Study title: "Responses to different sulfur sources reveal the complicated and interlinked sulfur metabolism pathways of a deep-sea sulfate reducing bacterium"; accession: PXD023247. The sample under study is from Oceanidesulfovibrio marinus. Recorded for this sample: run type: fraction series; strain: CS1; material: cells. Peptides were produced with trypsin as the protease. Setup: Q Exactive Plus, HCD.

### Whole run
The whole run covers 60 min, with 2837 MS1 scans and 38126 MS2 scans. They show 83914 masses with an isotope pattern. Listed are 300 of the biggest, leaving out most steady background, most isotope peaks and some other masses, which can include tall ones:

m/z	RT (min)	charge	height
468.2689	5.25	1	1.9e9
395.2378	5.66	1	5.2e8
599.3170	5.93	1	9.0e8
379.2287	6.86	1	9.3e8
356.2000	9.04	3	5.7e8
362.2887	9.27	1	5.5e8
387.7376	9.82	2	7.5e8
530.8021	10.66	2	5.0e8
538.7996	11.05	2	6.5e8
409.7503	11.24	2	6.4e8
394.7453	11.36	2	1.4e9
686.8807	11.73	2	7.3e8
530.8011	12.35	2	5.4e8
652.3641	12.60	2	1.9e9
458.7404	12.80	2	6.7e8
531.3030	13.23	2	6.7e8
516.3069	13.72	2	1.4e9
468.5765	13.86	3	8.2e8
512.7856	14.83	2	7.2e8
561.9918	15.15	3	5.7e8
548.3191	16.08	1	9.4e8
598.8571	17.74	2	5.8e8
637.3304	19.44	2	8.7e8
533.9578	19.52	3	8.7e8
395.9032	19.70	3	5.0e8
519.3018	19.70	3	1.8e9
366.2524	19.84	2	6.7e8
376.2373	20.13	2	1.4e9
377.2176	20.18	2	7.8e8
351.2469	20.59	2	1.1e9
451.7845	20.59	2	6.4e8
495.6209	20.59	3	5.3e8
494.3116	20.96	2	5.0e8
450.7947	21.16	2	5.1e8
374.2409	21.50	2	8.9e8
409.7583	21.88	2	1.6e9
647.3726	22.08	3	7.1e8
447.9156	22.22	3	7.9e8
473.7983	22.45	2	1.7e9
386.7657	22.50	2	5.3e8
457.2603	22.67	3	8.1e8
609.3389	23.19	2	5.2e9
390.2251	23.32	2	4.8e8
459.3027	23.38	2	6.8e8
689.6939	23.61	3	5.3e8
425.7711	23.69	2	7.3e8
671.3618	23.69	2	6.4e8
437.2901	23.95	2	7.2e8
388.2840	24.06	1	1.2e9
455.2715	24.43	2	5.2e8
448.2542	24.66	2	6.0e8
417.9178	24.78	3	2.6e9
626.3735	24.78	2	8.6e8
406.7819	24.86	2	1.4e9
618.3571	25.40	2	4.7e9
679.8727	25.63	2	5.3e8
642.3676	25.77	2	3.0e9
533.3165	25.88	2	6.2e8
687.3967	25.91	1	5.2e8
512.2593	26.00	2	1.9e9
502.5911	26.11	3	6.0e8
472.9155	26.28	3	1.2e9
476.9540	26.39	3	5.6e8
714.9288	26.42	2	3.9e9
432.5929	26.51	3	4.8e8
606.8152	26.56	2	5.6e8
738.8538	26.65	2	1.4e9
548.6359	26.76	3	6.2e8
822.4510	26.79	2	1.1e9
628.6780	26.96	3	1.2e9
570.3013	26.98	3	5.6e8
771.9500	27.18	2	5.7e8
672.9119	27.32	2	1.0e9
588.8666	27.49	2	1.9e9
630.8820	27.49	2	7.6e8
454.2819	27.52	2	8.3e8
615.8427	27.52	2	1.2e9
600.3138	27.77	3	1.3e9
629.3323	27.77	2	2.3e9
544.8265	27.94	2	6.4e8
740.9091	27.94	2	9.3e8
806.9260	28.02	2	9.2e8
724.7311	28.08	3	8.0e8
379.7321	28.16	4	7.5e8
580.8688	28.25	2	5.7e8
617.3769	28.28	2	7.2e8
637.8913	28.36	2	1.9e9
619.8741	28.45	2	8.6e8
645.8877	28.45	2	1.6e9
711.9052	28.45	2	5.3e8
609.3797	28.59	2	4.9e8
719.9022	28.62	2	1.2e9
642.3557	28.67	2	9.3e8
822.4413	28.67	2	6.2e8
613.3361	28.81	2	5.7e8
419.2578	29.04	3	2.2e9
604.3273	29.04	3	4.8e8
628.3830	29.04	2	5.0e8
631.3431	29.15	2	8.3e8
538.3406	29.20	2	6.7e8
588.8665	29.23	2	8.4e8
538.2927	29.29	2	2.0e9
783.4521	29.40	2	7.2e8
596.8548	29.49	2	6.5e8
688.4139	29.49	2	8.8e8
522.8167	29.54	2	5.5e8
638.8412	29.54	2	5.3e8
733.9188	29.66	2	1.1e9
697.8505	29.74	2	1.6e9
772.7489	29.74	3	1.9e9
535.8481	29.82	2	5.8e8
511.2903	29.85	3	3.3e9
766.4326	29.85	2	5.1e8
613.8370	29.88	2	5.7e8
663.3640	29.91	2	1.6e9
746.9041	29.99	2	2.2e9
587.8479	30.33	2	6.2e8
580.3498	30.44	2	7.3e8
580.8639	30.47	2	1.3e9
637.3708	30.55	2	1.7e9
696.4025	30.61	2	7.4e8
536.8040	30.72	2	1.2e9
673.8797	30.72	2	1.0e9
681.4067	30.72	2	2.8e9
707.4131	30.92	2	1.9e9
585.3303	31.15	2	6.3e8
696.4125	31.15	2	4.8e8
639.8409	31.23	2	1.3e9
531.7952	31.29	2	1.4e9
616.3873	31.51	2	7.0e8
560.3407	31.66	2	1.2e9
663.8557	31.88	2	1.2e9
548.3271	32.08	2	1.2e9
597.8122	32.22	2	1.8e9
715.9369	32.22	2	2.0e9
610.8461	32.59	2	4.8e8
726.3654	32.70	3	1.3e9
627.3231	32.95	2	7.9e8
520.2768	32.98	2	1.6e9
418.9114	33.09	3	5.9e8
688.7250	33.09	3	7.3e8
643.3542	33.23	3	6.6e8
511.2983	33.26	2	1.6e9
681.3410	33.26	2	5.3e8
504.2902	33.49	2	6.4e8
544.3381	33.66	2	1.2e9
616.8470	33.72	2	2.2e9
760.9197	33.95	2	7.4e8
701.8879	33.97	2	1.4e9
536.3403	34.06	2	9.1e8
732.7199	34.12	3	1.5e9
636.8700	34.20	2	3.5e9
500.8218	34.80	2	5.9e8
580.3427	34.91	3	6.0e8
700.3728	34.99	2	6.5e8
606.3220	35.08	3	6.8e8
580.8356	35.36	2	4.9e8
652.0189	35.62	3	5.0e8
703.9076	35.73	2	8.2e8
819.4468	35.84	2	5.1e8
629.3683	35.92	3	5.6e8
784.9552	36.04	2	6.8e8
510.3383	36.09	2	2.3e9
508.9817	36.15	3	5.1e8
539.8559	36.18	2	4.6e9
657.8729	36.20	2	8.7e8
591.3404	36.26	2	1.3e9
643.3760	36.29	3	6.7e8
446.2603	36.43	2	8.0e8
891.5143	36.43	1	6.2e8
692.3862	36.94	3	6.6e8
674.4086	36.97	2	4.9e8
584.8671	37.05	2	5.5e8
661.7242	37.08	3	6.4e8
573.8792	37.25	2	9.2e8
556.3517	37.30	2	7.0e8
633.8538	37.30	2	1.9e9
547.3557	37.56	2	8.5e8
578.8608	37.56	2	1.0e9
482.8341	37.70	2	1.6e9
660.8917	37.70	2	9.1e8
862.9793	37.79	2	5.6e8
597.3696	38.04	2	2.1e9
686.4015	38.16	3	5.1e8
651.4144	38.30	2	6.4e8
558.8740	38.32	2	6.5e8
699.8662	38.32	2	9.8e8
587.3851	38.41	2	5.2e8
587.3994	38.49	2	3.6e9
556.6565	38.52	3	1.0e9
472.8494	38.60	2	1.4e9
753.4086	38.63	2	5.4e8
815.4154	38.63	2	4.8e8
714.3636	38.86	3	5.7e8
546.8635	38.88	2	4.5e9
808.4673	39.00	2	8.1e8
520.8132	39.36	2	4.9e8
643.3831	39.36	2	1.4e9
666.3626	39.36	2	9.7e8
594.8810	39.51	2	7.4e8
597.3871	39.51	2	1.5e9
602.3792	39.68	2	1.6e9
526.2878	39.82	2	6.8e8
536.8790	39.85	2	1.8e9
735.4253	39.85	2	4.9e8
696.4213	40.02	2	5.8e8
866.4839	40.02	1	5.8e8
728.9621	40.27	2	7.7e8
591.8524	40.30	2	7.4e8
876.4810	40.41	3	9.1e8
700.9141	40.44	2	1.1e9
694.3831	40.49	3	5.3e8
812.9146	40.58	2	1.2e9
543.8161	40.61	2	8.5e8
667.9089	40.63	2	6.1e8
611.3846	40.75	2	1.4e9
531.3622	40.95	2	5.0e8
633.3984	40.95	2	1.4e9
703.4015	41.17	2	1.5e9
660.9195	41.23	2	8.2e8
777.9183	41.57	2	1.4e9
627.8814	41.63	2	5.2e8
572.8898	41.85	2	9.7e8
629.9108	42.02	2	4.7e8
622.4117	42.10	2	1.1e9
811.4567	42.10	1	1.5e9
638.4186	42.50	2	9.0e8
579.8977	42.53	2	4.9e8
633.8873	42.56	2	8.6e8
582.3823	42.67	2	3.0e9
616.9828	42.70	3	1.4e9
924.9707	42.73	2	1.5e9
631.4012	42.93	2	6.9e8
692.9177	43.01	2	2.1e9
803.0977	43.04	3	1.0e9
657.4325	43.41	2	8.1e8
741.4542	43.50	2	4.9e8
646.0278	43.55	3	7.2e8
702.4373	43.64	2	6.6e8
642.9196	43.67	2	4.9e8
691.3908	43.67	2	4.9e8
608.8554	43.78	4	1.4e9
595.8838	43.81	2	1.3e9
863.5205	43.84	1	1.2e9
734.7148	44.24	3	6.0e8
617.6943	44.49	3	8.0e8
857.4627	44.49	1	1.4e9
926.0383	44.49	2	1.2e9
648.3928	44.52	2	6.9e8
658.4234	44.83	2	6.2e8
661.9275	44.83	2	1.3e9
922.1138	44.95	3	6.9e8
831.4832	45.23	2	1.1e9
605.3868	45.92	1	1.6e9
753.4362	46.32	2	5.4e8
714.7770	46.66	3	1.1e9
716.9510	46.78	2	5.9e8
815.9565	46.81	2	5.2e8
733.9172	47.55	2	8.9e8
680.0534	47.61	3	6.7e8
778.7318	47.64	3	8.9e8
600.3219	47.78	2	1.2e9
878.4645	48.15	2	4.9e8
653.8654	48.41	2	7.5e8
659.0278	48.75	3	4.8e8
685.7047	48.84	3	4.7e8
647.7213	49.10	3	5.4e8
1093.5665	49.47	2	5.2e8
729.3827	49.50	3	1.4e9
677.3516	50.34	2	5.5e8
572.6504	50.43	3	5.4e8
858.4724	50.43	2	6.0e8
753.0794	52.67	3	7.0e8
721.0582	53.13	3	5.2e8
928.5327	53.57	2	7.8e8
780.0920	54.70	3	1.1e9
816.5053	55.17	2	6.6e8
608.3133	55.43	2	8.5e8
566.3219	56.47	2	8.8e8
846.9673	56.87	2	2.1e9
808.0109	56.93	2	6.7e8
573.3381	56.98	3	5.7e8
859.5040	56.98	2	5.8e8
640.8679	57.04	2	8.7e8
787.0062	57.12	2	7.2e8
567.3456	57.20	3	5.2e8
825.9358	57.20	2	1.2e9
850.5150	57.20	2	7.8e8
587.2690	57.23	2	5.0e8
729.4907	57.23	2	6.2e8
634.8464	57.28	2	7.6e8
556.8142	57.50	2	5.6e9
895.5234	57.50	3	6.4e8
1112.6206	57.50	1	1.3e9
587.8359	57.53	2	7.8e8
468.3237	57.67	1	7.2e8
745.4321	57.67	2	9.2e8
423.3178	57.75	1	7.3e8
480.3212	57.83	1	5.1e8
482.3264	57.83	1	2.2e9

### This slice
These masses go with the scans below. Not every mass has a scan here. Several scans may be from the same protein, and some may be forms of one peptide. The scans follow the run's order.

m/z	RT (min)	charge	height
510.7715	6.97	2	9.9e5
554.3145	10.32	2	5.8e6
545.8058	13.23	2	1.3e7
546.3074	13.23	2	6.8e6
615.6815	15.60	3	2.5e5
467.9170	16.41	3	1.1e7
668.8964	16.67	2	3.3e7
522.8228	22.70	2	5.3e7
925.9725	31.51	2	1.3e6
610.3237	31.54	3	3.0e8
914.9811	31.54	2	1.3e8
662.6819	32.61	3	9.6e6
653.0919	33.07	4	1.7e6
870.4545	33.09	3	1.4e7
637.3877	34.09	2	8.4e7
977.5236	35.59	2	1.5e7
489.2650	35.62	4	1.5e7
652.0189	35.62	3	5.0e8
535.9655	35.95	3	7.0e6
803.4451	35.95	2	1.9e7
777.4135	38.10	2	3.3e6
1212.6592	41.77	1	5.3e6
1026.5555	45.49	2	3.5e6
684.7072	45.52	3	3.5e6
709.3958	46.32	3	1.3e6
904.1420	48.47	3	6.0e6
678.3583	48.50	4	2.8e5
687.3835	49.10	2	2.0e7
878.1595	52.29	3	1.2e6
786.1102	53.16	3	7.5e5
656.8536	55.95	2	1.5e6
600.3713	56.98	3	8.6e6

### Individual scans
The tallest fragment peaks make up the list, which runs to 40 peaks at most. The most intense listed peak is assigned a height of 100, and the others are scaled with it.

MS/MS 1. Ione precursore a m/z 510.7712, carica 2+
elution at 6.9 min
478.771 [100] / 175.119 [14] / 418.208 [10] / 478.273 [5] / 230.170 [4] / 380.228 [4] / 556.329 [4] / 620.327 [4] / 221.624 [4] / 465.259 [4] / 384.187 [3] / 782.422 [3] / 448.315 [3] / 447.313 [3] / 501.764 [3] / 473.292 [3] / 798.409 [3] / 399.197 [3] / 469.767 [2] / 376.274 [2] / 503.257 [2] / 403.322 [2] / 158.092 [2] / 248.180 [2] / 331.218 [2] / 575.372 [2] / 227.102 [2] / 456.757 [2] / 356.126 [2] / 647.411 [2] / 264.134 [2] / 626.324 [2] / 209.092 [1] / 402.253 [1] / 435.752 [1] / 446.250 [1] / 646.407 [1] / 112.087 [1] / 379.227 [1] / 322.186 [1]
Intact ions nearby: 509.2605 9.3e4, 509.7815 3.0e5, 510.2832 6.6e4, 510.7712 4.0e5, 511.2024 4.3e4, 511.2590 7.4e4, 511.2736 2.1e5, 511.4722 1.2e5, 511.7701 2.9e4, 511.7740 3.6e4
Candidate sequences:
1) [TMT6plex]-TAAM[Oxidation]PER (confidence 0.80)
2) other (confidence 0.20)
Assigned peaks: 478.77 [prec-64(2+)], 175.12 [y1], 230.17 [cleaved tag], 556.33 [b4-64], 620.33 [b4], 384.19 [y3-17], 782.42 [b6-64], 501.76 [prec-18(2+)], 473.29 [b3], 158.09 [y1-17], 331.22 [b1], 626.32 [y6-64], 402.25 [b2], 112.09 [imm(R-17)]

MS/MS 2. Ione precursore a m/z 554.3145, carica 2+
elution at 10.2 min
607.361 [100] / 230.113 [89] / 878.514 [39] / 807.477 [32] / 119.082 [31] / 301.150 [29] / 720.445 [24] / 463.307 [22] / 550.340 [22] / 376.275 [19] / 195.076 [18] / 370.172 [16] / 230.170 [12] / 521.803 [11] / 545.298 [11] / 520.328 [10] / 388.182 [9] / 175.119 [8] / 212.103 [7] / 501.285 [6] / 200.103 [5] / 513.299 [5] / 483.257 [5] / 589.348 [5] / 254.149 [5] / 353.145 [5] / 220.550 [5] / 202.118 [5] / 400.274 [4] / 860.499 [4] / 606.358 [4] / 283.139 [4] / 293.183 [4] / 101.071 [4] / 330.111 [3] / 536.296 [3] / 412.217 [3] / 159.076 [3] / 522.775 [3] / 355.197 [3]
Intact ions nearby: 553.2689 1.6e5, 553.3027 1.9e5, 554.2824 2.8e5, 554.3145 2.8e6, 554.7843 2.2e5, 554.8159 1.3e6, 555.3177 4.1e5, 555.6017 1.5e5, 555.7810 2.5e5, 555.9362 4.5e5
Candidate sequences:
1) TQASLGSSK[TMT6plex] (confidence 0.99)
Assigned peaks: 607.36 [y4], 230.11 [b2], 878.51 [y7], 807.48 [y6], 301.15 [b3], 720.45 [y5], 463.31 [y2], 550.34 [y3], 376.28 [y1], 370.17 [b4-18], 230.17 [cleaved tag], 388.18 [b4], 212.10 [b2-18], 200.10 [QA internal], 483.26 [b5-18], 589.35 [y4-18], 202.12 [a2], 860.50 [y7-18], 283.14 [b3-18], 101.07 [imm(Q)], 159.08 [AS internal]

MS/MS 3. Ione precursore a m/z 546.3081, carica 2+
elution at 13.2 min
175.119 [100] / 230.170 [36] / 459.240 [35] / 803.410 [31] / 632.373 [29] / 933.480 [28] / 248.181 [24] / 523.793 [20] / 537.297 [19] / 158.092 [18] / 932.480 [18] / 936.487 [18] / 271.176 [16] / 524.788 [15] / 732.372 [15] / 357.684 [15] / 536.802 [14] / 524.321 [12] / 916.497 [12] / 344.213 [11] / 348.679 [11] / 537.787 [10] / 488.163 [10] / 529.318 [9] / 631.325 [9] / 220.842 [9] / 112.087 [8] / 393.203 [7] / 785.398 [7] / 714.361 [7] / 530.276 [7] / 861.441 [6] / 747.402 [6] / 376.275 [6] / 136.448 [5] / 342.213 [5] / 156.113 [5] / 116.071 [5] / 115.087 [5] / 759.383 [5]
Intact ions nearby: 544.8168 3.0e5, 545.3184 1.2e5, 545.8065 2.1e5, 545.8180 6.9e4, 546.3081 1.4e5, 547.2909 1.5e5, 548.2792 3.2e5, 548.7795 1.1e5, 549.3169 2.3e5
Candidate sequences:
1) [TMT6plex]-NDATTALR as its M+1 isotope (confidence 0.99)
Assigned peaks: 175.12 [y1], 230.17 [cleaved tag], 459.24 [b2], 803.41 [b6], 632.37 [y6], 537.30 [prec-17(2+)], 158.09 [y1-17], 271.18 [y2-17], 732.37 [b5], 536.80 [prec-18(2+)], 916.50 [b7], 344.21 [b1], 631.33 [b4], 112.09 [imm(R-17)], 785.40 [b6-18], 714.36 [b5-18], 530.28 [b3], 747.40 [y7], 342.21 [y3-17]

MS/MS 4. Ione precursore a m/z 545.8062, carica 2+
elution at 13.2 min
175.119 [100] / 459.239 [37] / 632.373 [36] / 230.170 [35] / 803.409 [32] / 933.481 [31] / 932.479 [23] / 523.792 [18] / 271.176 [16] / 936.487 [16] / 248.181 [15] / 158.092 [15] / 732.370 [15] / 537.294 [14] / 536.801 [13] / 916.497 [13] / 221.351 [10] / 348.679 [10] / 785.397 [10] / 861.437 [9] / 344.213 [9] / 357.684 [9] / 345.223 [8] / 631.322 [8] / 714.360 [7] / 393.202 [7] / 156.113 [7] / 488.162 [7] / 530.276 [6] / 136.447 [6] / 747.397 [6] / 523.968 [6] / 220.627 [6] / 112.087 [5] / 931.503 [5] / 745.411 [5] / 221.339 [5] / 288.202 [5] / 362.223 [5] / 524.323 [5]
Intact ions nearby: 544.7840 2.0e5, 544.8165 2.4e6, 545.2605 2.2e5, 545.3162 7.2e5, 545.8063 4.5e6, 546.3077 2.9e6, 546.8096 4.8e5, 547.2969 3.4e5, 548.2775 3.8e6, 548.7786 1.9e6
Candidate sequences:
1) [TMT6plex]-NDATTALR (confidence 0.99)
Assigned peaks: 175.12 [y1], 459.24 [b2], 632.37 [y6], 230.17 [cleaved tag], 803.41 [b6], 271.18 [y2-17], 158.09 [y1-17], 732.37 [b5], 537.29 [prec-17(2+)], 536.80 [prec-18(2+)], 916.50 [b7], 785.40 [b6-18], 344.21 [b1], 631.32 [b4], 714.36 [b5-18], 530.28 [b3], 747.40 [y7], 112.09 [imm(R-17)], 288.20 [y2]

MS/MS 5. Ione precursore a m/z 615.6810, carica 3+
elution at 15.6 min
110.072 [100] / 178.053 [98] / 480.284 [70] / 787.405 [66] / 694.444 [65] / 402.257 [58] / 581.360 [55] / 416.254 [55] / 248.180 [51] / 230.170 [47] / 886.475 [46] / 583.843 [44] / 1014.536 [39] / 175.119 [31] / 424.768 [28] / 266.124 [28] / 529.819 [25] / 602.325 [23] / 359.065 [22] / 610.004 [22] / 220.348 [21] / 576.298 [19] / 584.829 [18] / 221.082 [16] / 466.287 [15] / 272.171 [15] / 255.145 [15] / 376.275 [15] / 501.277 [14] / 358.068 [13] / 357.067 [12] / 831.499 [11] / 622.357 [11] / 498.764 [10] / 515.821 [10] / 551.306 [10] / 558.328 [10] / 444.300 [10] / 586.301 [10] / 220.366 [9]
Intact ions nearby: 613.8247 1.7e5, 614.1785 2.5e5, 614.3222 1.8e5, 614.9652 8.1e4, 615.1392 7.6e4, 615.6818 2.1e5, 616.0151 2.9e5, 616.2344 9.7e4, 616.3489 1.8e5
Candidate sequences:
1) [TMT6plex]-LTHLHQVGQTGATPR (confidence 0.99)
Assigned peaks: 110.07 [imm(H)], 480.28 [b6(2+)], 787.41 [y8], 694.44 [b4], 581.36 [b3], 416.25 [b5(2+)], 230.17 [cleaved tag], 886.48 [y9], 1014.54 [y10], 175.12 [y1], 266.12 [HQ internal], 529.82 [b7(2+)], 602.33 [y6], 610.00 [prec-17(3+)], 576.30 [y11(2+)], 272.17 [y2], 255.15 [y2-17], 501.28 [y5], 831.50 [b5], 622.36 [b9(2+)], 498.76 [y10-18(2+)], 558.33 [b8(2+)], 444.30 [b2]

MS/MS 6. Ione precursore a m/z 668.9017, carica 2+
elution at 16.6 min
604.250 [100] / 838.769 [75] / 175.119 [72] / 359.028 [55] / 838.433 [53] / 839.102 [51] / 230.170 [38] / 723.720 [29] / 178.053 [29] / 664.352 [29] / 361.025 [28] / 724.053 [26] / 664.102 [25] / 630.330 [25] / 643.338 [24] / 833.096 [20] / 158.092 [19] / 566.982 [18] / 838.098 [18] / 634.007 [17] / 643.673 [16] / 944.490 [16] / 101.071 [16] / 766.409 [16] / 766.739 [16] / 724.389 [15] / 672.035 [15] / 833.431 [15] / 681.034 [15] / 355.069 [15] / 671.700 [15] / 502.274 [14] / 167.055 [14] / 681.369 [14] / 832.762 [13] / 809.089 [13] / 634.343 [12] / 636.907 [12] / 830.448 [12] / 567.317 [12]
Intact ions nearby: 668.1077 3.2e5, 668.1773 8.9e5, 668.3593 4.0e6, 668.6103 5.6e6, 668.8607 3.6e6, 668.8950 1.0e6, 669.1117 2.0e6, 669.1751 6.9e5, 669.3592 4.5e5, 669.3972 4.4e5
Candidate sequences:
1) [TMT6plex]-TQASLGSSK[TMT6plex] (confidence 0.50)
2) other (confidence 0.50)
Assigned peaks: 230.17 [cleaved tag], 944.49 [b8-17], 101.07 [imm(Q)]

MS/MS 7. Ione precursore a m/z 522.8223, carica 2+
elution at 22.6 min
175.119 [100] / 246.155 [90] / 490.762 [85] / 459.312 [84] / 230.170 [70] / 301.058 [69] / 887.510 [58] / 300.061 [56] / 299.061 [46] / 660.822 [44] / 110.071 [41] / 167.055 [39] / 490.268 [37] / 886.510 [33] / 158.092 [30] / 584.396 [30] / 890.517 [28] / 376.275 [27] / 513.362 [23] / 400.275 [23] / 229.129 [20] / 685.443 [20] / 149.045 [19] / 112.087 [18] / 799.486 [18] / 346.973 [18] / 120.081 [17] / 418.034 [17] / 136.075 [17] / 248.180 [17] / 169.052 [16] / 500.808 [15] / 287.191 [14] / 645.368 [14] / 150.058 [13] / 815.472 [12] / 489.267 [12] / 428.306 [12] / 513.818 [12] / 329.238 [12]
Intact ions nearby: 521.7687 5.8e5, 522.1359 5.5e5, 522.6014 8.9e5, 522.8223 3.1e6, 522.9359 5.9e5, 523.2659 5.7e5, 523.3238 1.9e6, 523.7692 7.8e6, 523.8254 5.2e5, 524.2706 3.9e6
Candidate sequences:
1) [TMT6plex]-GLLATNAR (confidence 0.99)
Assigned peaks: 175.12 [y1], 246.16 [y2], 230.17 [cleaved tag], 158.09 [y1-17], 584.40 [b4], 513.36 [b3], 400.28 [b2], 229.13 [y2-17], 685.44 [b5], 112.09 [imm(R-17)], 799.49 [b6], 287.19 [b1], 645.37 [y6], 513.82 [prec-18(2+)]

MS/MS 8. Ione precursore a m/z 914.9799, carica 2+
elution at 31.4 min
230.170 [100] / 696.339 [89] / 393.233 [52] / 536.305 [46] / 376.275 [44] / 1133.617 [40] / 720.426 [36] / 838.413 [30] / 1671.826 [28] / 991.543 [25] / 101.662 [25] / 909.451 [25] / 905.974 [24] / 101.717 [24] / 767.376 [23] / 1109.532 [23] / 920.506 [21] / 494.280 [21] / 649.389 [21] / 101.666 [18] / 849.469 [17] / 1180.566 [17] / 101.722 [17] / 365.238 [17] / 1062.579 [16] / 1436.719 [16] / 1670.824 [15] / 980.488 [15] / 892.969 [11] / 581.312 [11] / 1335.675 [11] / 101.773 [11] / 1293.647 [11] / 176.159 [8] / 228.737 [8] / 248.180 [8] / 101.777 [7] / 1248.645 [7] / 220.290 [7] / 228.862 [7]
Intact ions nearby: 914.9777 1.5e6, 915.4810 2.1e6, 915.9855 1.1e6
Candidate sequences:
1) [TMT6plex]-YTSDAAAAEALC[Carbamidomethyl]K[TMT6plex] (confidence 0.99)
Assigned peaks: 230.17 [cleaved tag], 696.34 [b4], 393.23 [b1], 536.31 [y2], 376.28 [y1], 1133.62 [y9], 720.43 [y4], 838.41 [b6], 991.54 [y7], 909.45 [b7], 905.97 [prec-18(2+)], 767.38 [b5], 1109.53 [b9], 920.51 [y6], 494.28 [b2], 649.39 [y3], 849.47 [y5], 1180.57 [b10], 365.24 [a1], 1062.58 [y8], 1436.72 [y12], 980.49 [b8], 581.31 [b3], 1335.68 [y11], 1293.65 [b11], 1248.65 [y10]

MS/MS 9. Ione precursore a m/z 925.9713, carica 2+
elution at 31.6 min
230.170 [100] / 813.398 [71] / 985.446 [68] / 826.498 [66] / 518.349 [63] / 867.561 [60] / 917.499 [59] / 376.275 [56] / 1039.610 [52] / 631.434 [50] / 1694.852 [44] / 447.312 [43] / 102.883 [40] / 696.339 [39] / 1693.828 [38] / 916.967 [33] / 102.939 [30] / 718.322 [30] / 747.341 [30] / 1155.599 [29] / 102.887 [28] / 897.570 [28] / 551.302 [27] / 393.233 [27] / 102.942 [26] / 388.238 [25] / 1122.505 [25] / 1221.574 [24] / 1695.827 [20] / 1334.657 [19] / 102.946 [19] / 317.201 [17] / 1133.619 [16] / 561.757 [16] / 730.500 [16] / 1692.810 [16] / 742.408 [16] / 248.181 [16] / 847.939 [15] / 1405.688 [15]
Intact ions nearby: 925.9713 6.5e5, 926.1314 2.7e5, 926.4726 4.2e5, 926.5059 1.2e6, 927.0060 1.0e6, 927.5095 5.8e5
Candidate sequences:
1) [TMT6plex]-YTSDAAAAEALC[Carbamidomethyl]K[TMT6plex] with a sodium ion in place of a proton (+21.982 Da); the site is not settled (confidence 0.25)
2) other (confidence 0.75)
Assigned peaks: 230.17 [cleaved tag], 376.28 [y1], 696.34 [b4], 916.97 [prec-18(2+)], 1155.60 [y9], 393.23 [b1]

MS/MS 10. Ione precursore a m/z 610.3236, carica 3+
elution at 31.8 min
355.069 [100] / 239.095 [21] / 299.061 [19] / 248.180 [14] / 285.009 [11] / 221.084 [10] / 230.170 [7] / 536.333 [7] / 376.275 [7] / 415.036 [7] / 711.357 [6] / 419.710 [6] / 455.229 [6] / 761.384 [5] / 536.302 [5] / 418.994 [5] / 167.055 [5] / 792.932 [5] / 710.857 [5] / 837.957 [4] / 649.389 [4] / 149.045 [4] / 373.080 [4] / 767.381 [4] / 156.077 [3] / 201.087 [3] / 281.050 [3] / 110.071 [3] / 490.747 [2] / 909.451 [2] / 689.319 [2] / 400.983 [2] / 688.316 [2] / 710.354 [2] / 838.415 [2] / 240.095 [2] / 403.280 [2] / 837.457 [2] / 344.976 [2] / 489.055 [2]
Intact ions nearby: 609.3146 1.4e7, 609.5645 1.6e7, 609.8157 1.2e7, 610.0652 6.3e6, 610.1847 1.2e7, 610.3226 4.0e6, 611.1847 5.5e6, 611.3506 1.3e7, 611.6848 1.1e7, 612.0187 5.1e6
The same neutral mass as scan 8, at another charge and at about the same time. Shared peaks include that scan's b5, b6, b7, y1, y2 and y3.
Candidate sequences:
1) [TMT6plex]-YTSDAAAAEALC[Carbamidomethyl]K[TMT6plex] (confidence 0.90)
Assigned peaks: 230.17 [cleaved tag], 376.28 [y1], 536.30 [y2], 649.39 [y3], 767.38 [b5], 909.45 [b7], 710.35 [y12-17(2+)], 838.42 [b6]

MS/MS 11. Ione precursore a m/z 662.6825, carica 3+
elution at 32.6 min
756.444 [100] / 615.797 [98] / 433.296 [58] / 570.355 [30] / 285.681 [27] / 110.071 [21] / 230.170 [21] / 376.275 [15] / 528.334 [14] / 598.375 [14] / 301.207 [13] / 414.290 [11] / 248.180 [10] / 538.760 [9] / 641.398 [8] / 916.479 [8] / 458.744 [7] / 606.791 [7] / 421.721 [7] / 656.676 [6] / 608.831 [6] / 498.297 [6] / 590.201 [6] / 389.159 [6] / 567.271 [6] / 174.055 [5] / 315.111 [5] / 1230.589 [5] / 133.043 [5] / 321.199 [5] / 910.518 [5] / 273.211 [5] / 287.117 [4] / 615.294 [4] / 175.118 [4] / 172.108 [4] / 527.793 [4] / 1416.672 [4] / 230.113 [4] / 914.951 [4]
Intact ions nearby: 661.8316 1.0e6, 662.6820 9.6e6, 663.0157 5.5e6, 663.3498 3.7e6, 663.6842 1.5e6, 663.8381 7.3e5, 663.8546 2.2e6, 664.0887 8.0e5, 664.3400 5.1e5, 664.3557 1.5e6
Candidate sequences:
1) [TMT6plex]-AINLDPGC[Carbamidomethyl]GW[Dioxidation]AHGK[TMT6plex] (confidence 0.90)
Assigned peaks: 756.44 [b5], 615.80 [y9(2+)], 433.30 [y2], 570.36 [y3], 285.68 [y3(2+)], 110.07 [imm(H)], 230.17 [cleaved tag], 376.28 [y1], 528.33 [b3], 301.21 [b1], 414.29 [b2], 538.76 [y7(2+)], 641.40 [y4], 916.48 [y6], 458.74 [y6(2+)], 421.72 [y5-17(2+)], 656.68 [prec-18(3+)], 590.20 [PGC[Carbamidomethyl]GW[Dioxidation] internal], 567.27 [y8(2+)], 315.11 [PGC[Carbamidomethyl] internal], 1230.59 [y9], 133.04 [imm(C(cam))], 321.20 [y4(2+)], 910.52 [b7], 273.21 [a1], 1416.67 [b11]

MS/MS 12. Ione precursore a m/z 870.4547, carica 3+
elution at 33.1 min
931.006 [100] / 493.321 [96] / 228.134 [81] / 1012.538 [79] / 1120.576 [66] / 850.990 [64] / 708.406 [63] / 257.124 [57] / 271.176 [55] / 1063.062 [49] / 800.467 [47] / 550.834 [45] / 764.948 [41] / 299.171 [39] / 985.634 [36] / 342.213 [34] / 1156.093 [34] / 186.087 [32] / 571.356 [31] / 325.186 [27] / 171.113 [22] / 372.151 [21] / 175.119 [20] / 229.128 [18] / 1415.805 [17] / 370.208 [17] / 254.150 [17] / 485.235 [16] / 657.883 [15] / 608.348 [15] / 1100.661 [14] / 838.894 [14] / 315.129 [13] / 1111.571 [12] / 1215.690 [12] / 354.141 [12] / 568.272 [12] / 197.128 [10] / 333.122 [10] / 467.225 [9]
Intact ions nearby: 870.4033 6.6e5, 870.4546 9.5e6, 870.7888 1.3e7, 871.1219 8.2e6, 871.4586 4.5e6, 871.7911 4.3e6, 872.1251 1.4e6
Candidate sequences:
1) LGGAADTYC[Carbamidomethyl]TAITVDDGK[TMT6plex]PVVTR (confidence 0.99)
Assigned peaks: 931.01 [y15(2+)], 493.32 [y7(2+)], 228.13 [b3], 1012.54 [y16(2+)], 1120.58 [y18(2+)], 850.99 [y14(2+)], 708.41 [y11(2+)], 257.12 [GGAA internal], 271.18 [a4], 1063.06 [y17(2+)], 800.47 [y13(2+)], 550.83 [y8(2+)], 764.95 [y12(2+)], 299.17 [b4], 985.63 [y7], 342.21 [a5], 1156.09 [y19(2+)], 186.09 [GGA internal], 571.36 [y5], 171.11 [b2], 175.12 [y1], 1415.81 [y11], 370.21 [b5], 485.24 [b6], 657.88 [y10(2+)], 608.35 [y9(2+)], 1100.66 [y8], 315.13 [GAAD internal], 1111.57 [y18-18(2+)], 1215.69 [y9], 568.27 [b7-18], 197.13 [PV internal], 333.12 [C[Carbamidomethyl]TA internal], 467.23 [b6-18]

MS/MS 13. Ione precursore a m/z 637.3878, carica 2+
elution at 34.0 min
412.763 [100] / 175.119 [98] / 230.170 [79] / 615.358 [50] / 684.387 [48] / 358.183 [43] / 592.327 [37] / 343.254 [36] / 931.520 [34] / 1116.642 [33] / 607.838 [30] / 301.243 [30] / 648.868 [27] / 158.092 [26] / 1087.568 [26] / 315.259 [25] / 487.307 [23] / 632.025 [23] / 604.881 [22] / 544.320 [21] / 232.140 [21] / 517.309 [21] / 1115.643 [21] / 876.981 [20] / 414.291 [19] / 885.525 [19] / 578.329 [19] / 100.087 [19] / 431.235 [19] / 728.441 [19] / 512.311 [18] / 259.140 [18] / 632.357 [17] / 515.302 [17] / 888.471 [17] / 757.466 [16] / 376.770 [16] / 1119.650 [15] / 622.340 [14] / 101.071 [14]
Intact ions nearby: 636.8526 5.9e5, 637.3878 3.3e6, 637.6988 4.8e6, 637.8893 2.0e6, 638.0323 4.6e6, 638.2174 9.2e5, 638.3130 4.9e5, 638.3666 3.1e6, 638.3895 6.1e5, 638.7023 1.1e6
Candidate sequences:
1) [TMT6plex]-IALTEQITR (confidence 0.99)
Assigned peaks: 175.12 [y1], 230.17 [cleaved tag], 343.25 [b1], 931.52 [y8], 158.09 [y1-17], 315.26 [a1], 517.31 [y4], 414.29 [b2], 885.53 [b6], 259.14 [y2-17], 757.47 [b5], 101.07 [imm(Q)]
Probably mixed in: [TMT6plex]-IRPLDAQC[Carbamidomethyl]LAIQGAR [z=3] - 431.24 [y4], 544.32 [y5], 615.36 [y6], 728.44 [y7], 888.47 [y8], 1087.57 [y10]

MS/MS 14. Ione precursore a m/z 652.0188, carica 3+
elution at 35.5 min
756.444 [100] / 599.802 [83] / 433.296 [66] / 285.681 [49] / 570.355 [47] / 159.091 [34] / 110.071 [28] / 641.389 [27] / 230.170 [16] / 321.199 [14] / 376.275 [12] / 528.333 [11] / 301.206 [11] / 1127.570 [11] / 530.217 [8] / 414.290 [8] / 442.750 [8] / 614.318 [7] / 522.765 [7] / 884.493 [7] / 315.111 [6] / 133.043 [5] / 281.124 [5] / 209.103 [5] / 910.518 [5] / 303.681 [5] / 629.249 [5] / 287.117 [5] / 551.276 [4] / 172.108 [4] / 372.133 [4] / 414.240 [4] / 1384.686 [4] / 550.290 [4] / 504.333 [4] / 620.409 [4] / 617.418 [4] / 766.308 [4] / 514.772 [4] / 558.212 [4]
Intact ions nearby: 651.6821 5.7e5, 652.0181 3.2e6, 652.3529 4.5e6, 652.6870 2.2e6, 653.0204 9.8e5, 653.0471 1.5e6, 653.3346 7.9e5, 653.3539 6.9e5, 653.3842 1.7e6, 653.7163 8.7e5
Against scan 11, this peptide measures about 31.99 Da lighter. Shared peaks include that scan's b5, b7, y1, y2, y3, y3(2+), y4 and y4(2+). Shifted by that mass, divided by the ion's charge: scan 11's b11 to 1384.69, y6 to 884.49, y6(2+) to 442.75, y7(2+) to 522.77, y8(2+) to 551.28.
Candidate sequences:
1) [TMT6plex]-AINLDPGC[Carbamidomethyl]GWAHGK[TMT6plex] (confidence 0.99)
Assigned peaks: 756.44 [b5], 599.80 [y9(2+)], 433.30 [y2], 285.68 [y3(2+)], 570.36 [y3], 159.09 [imm(W)], 110.07 [imm(H)], 641.39 [y4], 230.17 [cleaved tag], 321.20 [y4(2+)], 376.28 [y1], 528.33 [b3], 301.21 [b1], 1127.57 [b9], 414.29 [b2], 442.75 [y6(2+)], 522.77 [y7(2+)], 884.49 [y6], 315.11 [PGC[Carbamidomethyl] internal], 133.04 [imm(C(cam))], 209.10 [AH internal], 910.52 [b7], 629.25 [PGC[Carbamidomethyl]GWA internal], 551.28 [y8(2+)], 372.13 [PGC[Carbamidomethyl]G internal], 414.24 [y5(2+)], 1384.69 [b11], 558.21 [PGC[Carbamidomethyl]GW internal]

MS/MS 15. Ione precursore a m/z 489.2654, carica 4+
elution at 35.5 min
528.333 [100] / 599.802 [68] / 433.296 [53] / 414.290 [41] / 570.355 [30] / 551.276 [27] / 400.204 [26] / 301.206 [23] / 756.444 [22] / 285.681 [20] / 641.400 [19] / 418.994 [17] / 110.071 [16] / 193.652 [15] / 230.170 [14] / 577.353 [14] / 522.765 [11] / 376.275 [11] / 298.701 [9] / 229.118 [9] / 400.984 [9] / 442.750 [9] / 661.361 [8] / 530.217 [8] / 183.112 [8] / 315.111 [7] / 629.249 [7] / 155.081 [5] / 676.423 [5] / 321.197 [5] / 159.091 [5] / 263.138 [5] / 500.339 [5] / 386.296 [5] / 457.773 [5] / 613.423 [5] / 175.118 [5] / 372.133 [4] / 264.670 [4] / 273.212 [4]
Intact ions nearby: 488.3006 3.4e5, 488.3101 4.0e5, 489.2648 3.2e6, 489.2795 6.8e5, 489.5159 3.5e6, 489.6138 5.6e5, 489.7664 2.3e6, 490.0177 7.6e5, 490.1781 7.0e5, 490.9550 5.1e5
Same neutral mass as scan 14, in a different charge state and at about the same time. Recurring here: that scan's y2, y3, y3(2+), y4(2+), y6(2+), y7(2+), y8(2+) and y9(2+).
Candidate sequences:
1) [TMT6plex]-AINLDPGC[Carbamidomethyl]GWAHGK[TMT6plex] (confidence 0.99)
Assigned peaks: 528.33 [b3], 599.80 [y9(2+)], 433.30 [y2], 414.29 [b2], 570.36 [y3], 551.28 [y8(2+)], 400.20 [y9(3+)], 301.21 [b1], 756.44 [b5], 285.68 [y3(2+)], 110.07 [imm(H)], 230.17 [cleaved tag], 522.77 [y7(2+)], 376.28 [y1], 229.12 [LD internal], 442.75 [y6(2+)], 315.11 [PGC[Carbamidomethyl] internal], 629.25 [PGC[Carbamidomethyl]GWA internal], 155.08 [PG internal], 321.20 [y4(2+)], 159.09 [imm(W)], 500.34 [a3], 386.30 [a2], 372.13 [PGC[Carbamidomethyl]G internal], 273.21 [a1]

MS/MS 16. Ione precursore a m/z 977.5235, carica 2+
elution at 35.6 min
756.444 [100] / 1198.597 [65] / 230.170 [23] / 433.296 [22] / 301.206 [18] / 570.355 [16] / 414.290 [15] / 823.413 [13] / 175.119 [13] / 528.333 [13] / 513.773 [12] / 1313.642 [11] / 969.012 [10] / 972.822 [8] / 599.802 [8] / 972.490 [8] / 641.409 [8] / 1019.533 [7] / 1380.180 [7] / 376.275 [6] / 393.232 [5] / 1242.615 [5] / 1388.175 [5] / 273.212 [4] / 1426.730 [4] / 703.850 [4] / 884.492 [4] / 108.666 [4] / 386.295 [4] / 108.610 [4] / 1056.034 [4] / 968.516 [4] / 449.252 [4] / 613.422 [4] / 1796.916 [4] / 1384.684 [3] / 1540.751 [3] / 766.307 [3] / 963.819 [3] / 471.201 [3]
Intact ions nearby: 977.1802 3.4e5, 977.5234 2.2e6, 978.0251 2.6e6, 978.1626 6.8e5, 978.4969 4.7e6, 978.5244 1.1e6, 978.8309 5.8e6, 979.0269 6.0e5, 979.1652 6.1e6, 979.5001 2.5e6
Same neutral mass as scan 15, in a different charge state and at about the same time. Shared peaks include scan 15's b1, b2, b3, b5, y1, y2, y3 and y9(2+).
Candidate sequences:
1) [TMT6plex]-AINLDPGC[Carbamidomethyl]GWAHGK[TMT6plex] (confidence 0.99)
Assigned peaks: 756.44 [b5], 1198.60 [y9], 230.17 [cleaved tag], 433.30 [y2], 301.21 [b1], 570.36 [y3], 414.29 [b2], 528.33 [b3], 1313.64 [b10], 969.01 [prec-17(2+)], 599.80 [y9(2+)], 376.28 [y1], 273.21 [a1], 884.49 [y6], 386.30 [a2], 968.52 [prec-18(2+)], 1384.68 [b11], 1540.75 [y12]
Probably mixed in: [TMT6plex]-YTQGGSPVC[Carbamidomethyl]NLTLATDESYK[TMT6plex]DR [z=3] - 175.12 [y1], 823.41 [b6], 1019.53 [b8], 1242.62 [y8], 1426.73 [y10]

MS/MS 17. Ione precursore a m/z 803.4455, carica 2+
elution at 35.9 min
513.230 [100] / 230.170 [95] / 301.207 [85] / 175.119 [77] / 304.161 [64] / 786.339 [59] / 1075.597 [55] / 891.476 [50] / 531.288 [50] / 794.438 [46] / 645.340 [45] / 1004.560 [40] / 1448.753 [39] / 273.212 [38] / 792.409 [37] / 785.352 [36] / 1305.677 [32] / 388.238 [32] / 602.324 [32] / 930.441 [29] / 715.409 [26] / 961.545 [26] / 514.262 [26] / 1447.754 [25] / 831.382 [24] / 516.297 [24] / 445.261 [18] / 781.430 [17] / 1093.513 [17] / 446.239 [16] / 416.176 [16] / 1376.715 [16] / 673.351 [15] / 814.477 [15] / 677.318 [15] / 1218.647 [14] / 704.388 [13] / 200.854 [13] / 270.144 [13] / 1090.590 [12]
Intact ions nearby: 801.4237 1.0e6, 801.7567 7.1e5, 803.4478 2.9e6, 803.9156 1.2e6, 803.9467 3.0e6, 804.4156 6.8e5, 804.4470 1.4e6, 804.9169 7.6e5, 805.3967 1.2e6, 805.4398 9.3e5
Candidate sequences:
1) [TMT6plex]-ASGAEFVLAPATSR (confidence 0.99)
Assigned peaks: 230.17 [cleaved tag], 301.21 [b1], 175.12 [y1], 1075.60 [b9], 891.48 [b7], 531.29 [y5], 794.44 [prec-18(2+)], 645.34 [b5], 1004.56 [b8], 273.21 [a1], 792.41 [b6], 1305.68 [y13], 388.24 [b2], 602.32 [y6], 715.41 [y7], 961.55 [y9], 514.26 [y5-17], 516.30 [b4], 445.26 [b3], 814.48 [y8], 1218.65 [y12], 270.14 [PAT internal], 1090.59 [y10]

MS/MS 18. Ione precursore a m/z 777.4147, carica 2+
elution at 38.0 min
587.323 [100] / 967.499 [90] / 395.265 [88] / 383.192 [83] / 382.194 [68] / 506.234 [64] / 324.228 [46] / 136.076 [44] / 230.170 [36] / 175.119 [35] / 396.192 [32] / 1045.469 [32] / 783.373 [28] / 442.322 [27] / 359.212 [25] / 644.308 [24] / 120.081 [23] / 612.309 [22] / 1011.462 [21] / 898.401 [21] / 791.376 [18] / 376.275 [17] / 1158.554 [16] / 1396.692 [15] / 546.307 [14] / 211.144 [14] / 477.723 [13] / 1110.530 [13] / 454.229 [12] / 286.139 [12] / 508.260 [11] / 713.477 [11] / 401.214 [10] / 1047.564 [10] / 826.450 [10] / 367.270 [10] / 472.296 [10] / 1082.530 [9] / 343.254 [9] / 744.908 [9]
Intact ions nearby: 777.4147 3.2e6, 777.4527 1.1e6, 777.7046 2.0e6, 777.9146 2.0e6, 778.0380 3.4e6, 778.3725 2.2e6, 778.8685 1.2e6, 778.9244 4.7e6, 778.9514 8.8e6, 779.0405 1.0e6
Candidate sequences:
1) [TMT6plex]-ELDPAALNYYR (confidence 0.99)
Assigned peaks: 587.32 [b3], 967.50 [y8], 136.08 [imm(Y)], 230.17 [cleaved tag], 175.12 [y1], 359.21 [b1], 826.45 [b6], 472.30 [b2], 1082.53 [y9]

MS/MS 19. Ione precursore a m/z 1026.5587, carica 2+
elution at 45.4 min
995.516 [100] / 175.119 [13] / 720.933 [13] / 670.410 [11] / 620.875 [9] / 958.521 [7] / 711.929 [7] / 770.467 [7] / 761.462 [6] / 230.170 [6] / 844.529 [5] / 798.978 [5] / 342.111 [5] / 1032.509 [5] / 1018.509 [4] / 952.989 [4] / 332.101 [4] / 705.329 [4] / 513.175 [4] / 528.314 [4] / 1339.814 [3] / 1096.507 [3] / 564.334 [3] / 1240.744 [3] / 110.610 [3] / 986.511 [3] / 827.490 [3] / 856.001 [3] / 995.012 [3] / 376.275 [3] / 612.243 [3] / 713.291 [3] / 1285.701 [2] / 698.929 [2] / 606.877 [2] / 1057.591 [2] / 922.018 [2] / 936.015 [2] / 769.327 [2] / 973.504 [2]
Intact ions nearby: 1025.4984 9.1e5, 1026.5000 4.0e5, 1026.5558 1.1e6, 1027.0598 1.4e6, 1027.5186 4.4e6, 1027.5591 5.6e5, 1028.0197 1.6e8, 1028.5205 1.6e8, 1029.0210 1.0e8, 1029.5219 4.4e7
Candidate sequences:
1) [TMT6plex]-EQK[TMT6plex]PWLVTVGGGC[Carbamidomethyl]Y (confidence 0.99)
Assigned peaks: 720.93 [b8(2+)], 670.41 [b7(2+)], 711.93 [b8-18(2+)], 770.47 [b9(2+)], 761.46 [b9-18(2+)], 230.17 [cleaved tag], 844.53 [b3], 798.98 [b10(2+)], 342.11 [y2], 332.10 [GGGC[Carbamidomethyl] internal], 513.18 [y5], 1339.81 [b7], 1240.74 [b6], 827.49 [b11(2+)], 856.00 [b12(2+)], 612.24 [y6], 713.29 [y7], 936.02 [b13(2+)]

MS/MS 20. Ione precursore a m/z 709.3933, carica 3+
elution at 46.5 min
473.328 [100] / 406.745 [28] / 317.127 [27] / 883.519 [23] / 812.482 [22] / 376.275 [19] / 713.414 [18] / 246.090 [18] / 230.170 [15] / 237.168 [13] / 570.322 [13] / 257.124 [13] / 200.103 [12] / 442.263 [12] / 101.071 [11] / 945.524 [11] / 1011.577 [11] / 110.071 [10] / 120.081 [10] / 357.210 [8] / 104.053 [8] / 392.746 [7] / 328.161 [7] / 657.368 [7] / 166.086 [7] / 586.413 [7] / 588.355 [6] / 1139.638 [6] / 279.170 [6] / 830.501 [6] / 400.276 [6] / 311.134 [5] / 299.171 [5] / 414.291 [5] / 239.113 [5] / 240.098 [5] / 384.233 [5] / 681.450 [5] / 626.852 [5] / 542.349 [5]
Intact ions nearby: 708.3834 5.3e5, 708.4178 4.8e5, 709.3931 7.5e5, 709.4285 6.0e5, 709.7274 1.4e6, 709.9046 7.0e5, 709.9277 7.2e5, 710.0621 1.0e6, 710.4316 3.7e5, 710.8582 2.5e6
Candidate sequences:
1) MNAILFLAHTDGQGALPK[TMT6plex] (confidence 0.90)
Assigned peaks: 473.33 [y2], 317.13 [b3], 376.28 [y1], 246.09 [b2], 230.17 [cleaved tag], 237.17 [y2(2+)], 257.12 [QGA internal], 101.07 [imm(Q)], 110.07 [imm(H)], 120.08 [imm(F)], 104.05 [imm(M)], 586.41 [y3], 299.17 [NAI internal], 239.11 [HT internal], 626.85 [y10(2+)]

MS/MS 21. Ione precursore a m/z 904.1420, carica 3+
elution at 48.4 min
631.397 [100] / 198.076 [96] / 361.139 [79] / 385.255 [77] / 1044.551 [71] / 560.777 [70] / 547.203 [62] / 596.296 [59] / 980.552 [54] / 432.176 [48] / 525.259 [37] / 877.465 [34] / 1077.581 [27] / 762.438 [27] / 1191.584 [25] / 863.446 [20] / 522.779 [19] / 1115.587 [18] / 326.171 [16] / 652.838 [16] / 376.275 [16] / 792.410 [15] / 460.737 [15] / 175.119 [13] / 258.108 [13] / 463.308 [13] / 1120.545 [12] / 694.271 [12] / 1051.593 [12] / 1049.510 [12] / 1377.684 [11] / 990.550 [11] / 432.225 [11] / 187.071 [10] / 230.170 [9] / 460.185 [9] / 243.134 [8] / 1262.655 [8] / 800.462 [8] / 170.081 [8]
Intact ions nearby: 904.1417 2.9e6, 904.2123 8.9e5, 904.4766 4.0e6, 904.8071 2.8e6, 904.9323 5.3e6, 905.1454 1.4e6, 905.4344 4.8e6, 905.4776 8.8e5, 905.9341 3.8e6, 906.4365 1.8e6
Candidate sequences:
1) [TMT6plex]-AAYEGAAGEAALETVSLDMPASK[TMT6plex] (confidence 0.99)
Assigned peaks: 631.40 [y4], 877.47 [y6], 1077.58 [y8], 762.44 [y5], 1191.58 [b11], 863.45 [b7], 376.28 [y1], 792.41 [b6], 258.11 [EGA internal], 463.31 [y2], 1120.55 [b10], 1049.51 [b9], 990.55 [y7], 230.17 [cleaved tag]

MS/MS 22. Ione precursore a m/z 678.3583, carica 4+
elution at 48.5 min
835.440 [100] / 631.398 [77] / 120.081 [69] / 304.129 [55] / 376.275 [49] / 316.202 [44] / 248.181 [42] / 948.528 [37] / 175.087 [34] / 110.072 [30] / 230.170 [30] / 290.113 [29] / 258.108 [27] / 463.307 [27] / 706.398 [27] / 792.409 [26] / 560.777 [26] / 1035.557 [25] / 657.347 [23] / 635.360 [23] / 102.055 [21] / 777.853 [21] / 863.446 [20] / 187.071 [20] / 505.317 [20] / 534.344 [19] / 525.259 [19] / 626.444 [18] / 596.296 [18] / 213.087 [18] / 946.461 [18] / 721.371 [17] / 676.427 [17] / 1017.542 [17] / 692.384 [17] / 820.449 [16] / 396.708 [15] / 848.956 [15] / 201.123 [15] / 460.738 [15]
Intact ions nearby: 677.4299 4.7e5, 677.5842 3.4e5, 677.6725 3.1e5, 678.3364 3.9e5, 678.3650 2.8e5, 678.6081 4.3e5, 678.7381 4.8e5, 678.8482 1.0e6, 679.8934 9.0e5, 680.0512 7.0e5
The same neutral mass as scan 21, at another charge and at about the same time. Shared peaks include scan 21's b6, b7, y1, y2 and y4.
Candidate sequences:
1) [TMT6plex]-AAYEGAAGEAALETVSLDMPASK[TMT6plex] (confidence 0.90)
Assigned peaks: 631.40 [y4], 376.28 [y1], 316.20 [y4(2+)], 230.17 [cleaved tag], 258.11 [EGA internal], 463.31 [y2], 792.41 [b6], 102.06 [imm(E)], 863.45 [b7], 534.34 [y3], 721.37 [b5]

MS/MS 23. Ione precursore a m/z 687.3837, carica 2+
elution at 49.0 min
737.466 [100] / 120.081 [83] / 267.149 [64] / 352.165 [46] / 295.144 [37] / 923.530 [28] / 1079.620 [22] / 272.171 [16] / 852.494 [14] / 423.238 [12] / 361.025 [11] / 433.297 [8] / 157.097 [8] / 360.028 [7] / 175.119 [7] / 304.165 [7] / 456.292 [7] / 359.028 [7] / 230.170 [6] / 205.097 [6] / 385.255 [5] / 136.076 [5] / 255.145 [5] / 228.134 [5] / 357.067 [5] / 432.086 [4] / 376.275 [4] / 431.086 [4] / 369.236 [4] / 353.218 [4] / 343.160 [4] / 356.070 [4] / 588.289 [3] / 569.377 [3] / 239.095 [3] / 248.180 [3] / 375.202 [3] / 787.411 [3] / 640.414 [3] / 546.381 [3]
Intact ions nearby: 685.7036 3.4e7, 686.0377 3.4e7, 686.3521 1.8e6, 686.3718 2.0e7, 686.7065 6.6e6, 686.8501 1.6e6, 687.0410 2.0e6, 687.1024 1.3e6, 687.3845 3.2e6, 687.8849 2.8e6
Candidate sequences:
1) FFGVADPALALPR (confidence 0.99)
Assigned peaks: 737.47 [y7], 120.08 [imm(F)], 267.15 [a2], 352.17 [b3], 295.14 [b2], 923.53 [y9], 1079.62 [y11], 272.17 [y2], 852.49 [y8], 157.10 [GV internal], 175.12 [y1], 304.17 [FGV internal], 456.29 [y4], 205.10 [FG internal], 385.26 [y3], 255.15 [y2-17], 228.13 [GVA internal], 369.24 [y7(2+)], 353.22 [PALA internal], 343.16 [GVAD internal], 569.38 [y5], 375.20 [FGVA internal], 640.41 [y6]

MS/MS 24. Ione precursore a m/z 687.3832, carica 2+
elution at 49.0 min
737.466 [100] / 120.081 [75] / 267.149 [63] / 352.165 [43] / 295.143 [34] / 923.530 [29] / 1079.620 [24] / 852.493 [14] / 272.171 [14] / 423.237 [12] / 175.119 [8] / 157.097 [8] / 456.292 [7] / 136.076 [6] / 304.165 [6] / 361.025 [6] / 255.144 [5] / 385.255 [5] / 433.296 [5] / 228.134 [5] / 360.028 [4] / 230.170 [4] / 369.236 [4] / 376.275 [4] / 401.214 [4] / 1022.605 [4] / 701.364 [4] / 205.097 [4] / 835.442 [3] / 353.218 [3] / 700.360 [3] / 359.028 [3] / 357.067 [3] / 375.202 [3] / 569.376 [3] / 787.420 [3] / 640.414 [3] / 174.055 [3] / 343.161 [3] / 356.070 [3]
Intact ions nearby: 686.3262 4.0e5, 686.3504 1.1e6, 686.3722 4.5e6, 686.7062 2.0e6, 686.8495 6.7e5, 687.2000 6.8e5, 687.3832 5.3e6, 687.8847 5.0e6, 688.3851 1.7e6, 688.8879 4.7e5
Same precursor as scan 23 and at about the same time. The peaks in common include that scan's y4, y5, y6, y7, y7(2+), y8, y9 and y11.
Candidate sequences:
1) FFGVADPALALPR (confidence 0.99)
Assigned peaks: 737.47 [y7], 120.08 [imm(F)], 267.15 [a2], 352.17 [b3], 295.14 [b2], 923.53 [y9], 1079.62 [y11], 852.49 [y8], 272.17 [y2], 175.12 [y1], 157.10 [GV internal], 456.29 [y4], 304.17 [FGV internal], 255.14 [y2-17], 385.26 [y3], 228.13 [GVA internal], 369.24 [y7(2+)], 1022.61 [y10], 205.10 [FG internal], 353.22 [PALA internal], 375.20 [FGVA internal], 569.38 [y5], 640.41 [y6], 343.16 [GVAD internal]

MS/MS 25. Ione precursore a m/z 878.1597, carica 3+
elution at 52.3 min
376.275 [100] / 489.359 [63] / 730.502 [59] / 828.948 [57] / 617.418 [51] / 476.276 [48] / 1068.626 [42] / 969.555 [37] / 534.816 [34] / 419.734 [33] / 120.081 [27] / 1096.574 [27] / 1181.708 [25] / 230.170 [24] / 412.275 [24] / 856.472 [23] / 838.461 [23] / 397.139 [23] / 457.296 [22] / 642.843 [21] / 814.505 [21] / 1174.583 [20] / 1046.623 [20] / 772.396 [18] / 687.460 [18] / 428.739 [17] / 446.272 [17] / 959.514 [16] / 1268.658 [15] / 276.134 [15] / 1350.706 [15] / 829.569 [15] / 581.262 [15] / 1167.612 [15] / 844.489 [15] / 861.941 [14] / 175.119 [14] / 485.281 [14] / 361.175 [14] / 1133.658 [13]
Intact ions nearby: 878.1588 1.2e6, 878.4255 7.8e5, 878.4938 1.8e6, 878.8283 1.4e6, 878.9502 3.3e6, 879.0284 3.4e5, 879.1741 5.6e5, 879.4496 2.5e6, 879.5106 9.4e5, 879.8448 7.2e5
Candidate sequences:
1) [TMT6plex]-LNPSAGSLVLTGC[Carbamidomethyl]SGC[Carbamidomethyl]VLQLK[TMT6plex] (confidence 0.99)
Assigned peaks: 376.28 [y1], 489.36 [y2], 730.50 [y4], 617.42 [y3], 1068.63 [b9], 969.56 [b8], 1181.71 [b10], 230.17 [cleaved tag], 856.47 [b7], 838.46 [b7-18], 457.30 [b2], 1046.62 [y7], 1350.71 [y10], 829.57 [y5], 1133.66 [y8]

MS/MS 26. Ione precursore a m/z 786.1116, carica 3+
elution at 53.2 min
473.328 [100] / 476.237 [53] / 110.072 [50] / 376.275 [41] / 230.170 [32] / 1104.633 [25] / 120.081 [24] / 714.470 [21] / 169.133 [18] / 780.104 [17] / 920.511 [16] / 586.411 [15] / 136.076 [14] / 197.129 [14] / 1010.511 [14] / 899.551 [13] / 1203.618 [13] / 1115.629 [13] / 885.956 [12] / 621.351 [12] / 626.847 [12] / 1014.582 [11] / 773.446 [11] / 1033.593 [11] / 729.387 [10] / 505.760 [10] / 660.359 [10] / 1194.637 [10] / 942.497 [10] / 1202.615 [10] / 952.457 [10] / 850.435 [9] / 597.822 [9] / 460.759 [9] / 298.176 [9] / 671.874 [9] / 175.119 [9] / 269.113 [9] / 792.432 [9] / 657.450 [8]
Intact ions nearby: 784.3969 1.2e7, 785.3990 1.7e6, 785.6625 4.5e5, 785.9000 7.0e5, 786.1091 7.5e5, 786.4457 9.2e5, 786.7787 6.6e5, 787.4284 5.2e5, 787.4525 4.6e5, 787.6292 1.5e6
Against scan 20, the neutral mass is about 230.15 Da heavier. Shared peaks include scan 20's y1, y2, y3 and y10(2+). Moved by the same mass: scan 20's b2 to 476.24.
Candidate sequences:
1) [TMT6plex]-MN[Deamidated]AILFLAHTDGQGALPK[TMT6plex] (confidence 0.98)
Assigned peaks: 473.33 [y2], 476.24 [b2], 110.07 [imm(H)], 376.28 [y1], 230.17 [cleaved tag], 1104.63 [b8], 120.08 [imm(F)], 714.47 [y5], 780.10 [prec-18(3+)], 920.51 [b6], 586.41 [y3], 899.55 [y7], 1115.63 [y9], 885.96 [b15(2+)], 621.35 [b9(2+)], 626.85 [y10(2+)], 1014.58 [y8], 773.45 [b5], 1033.59 [b7], 729.39 [b11(2+)], 660.36 [b4], 942.50 [b16(2+)], 850.44 [b14(2+)], 671.87 [b10(2+)], 657.45 [y4]

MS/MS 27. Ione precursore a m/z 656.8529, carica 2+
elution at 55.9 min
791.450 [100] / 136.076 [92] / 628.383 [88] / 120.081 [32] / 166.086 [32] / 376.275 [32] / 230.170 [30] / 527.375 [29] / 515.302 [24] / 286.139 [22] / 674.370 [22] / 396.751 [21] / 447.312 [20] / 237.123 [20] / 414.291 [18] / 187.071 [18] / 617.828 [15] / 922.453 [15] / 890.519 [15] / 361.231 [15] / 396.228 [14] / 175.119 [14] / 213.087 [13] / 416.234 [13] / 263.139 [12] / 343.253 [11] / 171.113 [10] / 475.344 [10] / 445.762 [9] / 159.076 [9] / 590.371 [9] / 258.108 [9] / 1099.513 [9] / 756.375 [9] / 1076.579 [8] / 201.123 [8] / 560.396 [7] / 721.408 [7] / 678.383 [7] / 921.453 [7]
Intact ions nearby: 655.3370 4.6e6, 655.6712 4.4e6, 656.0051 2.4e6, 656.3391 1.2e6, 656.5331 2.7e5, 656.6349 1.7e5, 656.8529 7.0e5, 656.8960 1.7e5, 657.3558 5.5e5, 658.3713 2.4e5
Candidate sequences:
1) [TMT6plex]-ADVLYVADAF (confidence 0.99)
Assigned peaks: 791.45 [b5], 136.08 [imm(Y)], 628.38 [b4], 120.08 [imm(F)], 166.09 [y1], 230.17 [cleaved tag], 515.30 [b3], 286.14 [VAD internal], 237.12 [y2], 187.07 [AD internal], 890.52 [b6], 416.23 [b2], 263.14 [YV internal], 171.11 [VA internal], 159.08 [AD-28 internal], 258.11 [ADA internal], 1076.58 [b8]

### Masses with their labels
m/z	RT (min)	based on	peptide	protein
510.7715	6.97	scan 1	[TMT6plex]-TAAM[Oxidation]PER (uncertain)	Dihydrofolate synthase/folylpolyglutamate synthase (A0ABX6NFM5), if the peptide is right
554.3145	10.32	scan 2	TQASLGSSK[TMT6plex]	Electron transfer flavoprotein subunit alpha (A0ABX6NFP0)
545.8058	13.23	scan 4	[TMT6plex]-NDATTALR	Dihydrofolate synthase/folylpolyglutamate synthase (A0ABX6NFM5)
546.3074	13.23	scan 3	[TMT6plex]-NDATTALR as its M+1 isotope	Dihydrofolate synthase/folylpolyglutamate synthase (A0ABX6NFM5)
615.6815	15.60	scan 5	[TMT6plex]-LTHLHQVGQTGATPR	Electron transfer flavoprotein subunit alpha (A0ABX6NFP0)
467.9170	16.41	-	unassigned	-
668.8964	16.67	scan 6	[TMT6plex]-TQASLGSSK[TMT6plex] (uncertain)	Electron transfer flavoprotein subunit alpha (A0ABX6NFP0), if the peptide is right
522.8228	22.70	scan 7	[TMT6plex]-GLLATNAR	SLH domain-containing protein (A0A6P1ZGI0)
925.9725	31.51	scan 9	[TMT6plex]-YTSDAAAAEALC[Carbamidomethyl]K[TMT6plex] plus a sodium ion in place of a proton (+21.982 Da), site not determined (only a guess)	Electron transfer flavoprotein subunit alpha (A0ABX6NFP0), if the peptide is right
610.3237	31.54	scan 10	[TMT6plex]-YTSDAAAAEALC[Carbamidomethyl]K[TMT6plex]	Electron transfer flavoprotein subunit alpha (A0ABX6NFP0)
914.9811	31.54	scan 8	[TMT6plex]-YTSDAAAAEALC[Carbamidomethyl]K[TMT6plex]	Electron transfer flavoprotein subunit alpha (A0ABX6NFP0)
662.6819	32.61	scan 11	[TMT6plex]-AINLDPGC[Carbamidomethyl]GW[Dioxidation]AHGK[TMT6plex]	Electron transfer flavoprotein subunit alpha (A0ABX6NFP0)
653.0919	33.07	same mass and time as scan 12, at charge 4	LGGAADTYC[Carbamidomethyl]TAITVDDGK[TMT6plex]PVVTR	Electron transfer flavoprotein subunit alpha (A0ABX6NFP0)
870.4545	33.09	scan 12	LGGAADTYC[Carbamidomethyl]TAITVDDGK[TMT6plex]PVVTR	Electron transfer flavoprotein subunit alpha (A0ABX6NFP0)
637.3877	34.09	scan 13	[TMT6plex]-IALTEQITR	SLH domain-containing protein (A0A6P1ZGI0)
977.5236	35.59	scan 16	[TMT6plex]-AINLDPGC[Carbamidomethyl]GWAHGK[TMT6plex]	Electron transfer flavoprotein subunit alpha (A0ABX6NFP0)
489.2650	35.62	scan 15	[TMT6plex]-AINLDPGC[Carbamidomethyl]GWAHGK[TMT6plex]	Electron transfer flavoprotein subunit alpha (A0ABX6NFP0)
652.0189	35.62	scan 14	[TMT6plex]-AINLDPGC[Carbamidomethyl]GWAHGK[TMT6plex]	Electron transfer flavoprotein subunit alpha (A0ABX6NFP0)
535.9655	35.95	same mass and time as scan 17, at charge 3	[TMT6plex]-ASGAEFVLAPATSR	Electron transfer flavoprotein subunit alpha (A0ABX6NFP0)
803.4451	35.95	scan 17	[TMT6plex]-ASGAEFVLAPATSR	Electron transfer flavoprotein subunit alpha (A0ABX6NFP0)
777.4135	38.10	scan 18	[TMT6plex]-ELDPAALNYYR	SLH domain-containing protein (A0A6P1ZGI0)
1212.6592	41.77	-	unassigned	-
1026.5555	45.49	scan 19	[TMT6plex]-EQK[TMT6plex]PWLVTVGGGC[Carbamidomethyl]Y	Electron transfer flavoprotein subunit alpha (A0ABX6NFP0)
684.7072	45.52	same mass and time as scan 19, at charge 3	[TMT6plex]-EQK[TMT6plex]PWLVTVGGGC[Carbamidomethyl]Y	Electron transfer flavoprotein subunit alpha (A0ABX6NFP0)
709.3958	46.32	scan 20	MNAILFLAHTDGQGALPK[TMT6plex]	Electron transfer flavoprotein subunit alpha (A0ABX6NFP0)
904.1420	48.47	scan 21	[TMT6plex]-AAYEGAAGEAALETVSLDMPASK[TMT6plex]	Electron transfer flavoprotein subunit alpha (A0ABX6NFP0)
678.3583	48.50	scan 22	[TMT6plex]-AAYEGAAGEAALETVSLDMPASK[TMT6plex]	Electron transfer flavoprotein subunit alpha (A0ABX6NFP0)
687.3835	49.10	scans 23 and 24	FFGVADPALALPR	Electron transfer flavoprotein subunit alpha (A0ABX6NFP0)
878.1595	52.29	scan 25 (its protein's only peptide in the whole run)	[TMT6plex]-LNPSAGSLVLTGC[Carbamidomethyl]SGC[Carbamidomethyl]VLQLK[TMT6plex]	4Fe-4S dicluster domain-containing protein (A0ABX6NF03) (rests on one peptide)
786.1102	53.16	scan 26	[TMT6plex]-MN[Deamidated]AILFLAHTDGQGALPK[TMT6plex]	Electron transfer flavoprotein subunit alpha (A0ABX6NFP0)
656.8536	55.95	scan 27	[TMT6plex]-ADVLYVADAF	Electron transfer flavoprotein subunit alpha (A0ABX6NFP0)
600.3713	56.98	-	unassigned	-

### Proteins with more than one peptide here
- Scans 2, 5, 8, 10, 11, 12, 14, 15, 16, 17, 19, 20, 21, 22, 23, 24, 26 and 27: 11 peptides of Electron transfer flavoprotein subunit alpha (E8L03_08895, A0ABX6NFP0). These scans cover residues 1-18, 62-101, 113-135, 149-185, 239-247, 263-277 and 304-327 of its 339 residues. Scans 6 and 9 may belong here too.
- Scans 7, 13 and 18: 3 peptides of SLH domain-containing protein (DQK91_11995, A0A6P1ZGI0). These scans cover residues 150-160, 217-225 and 356-363 of its 392 residues.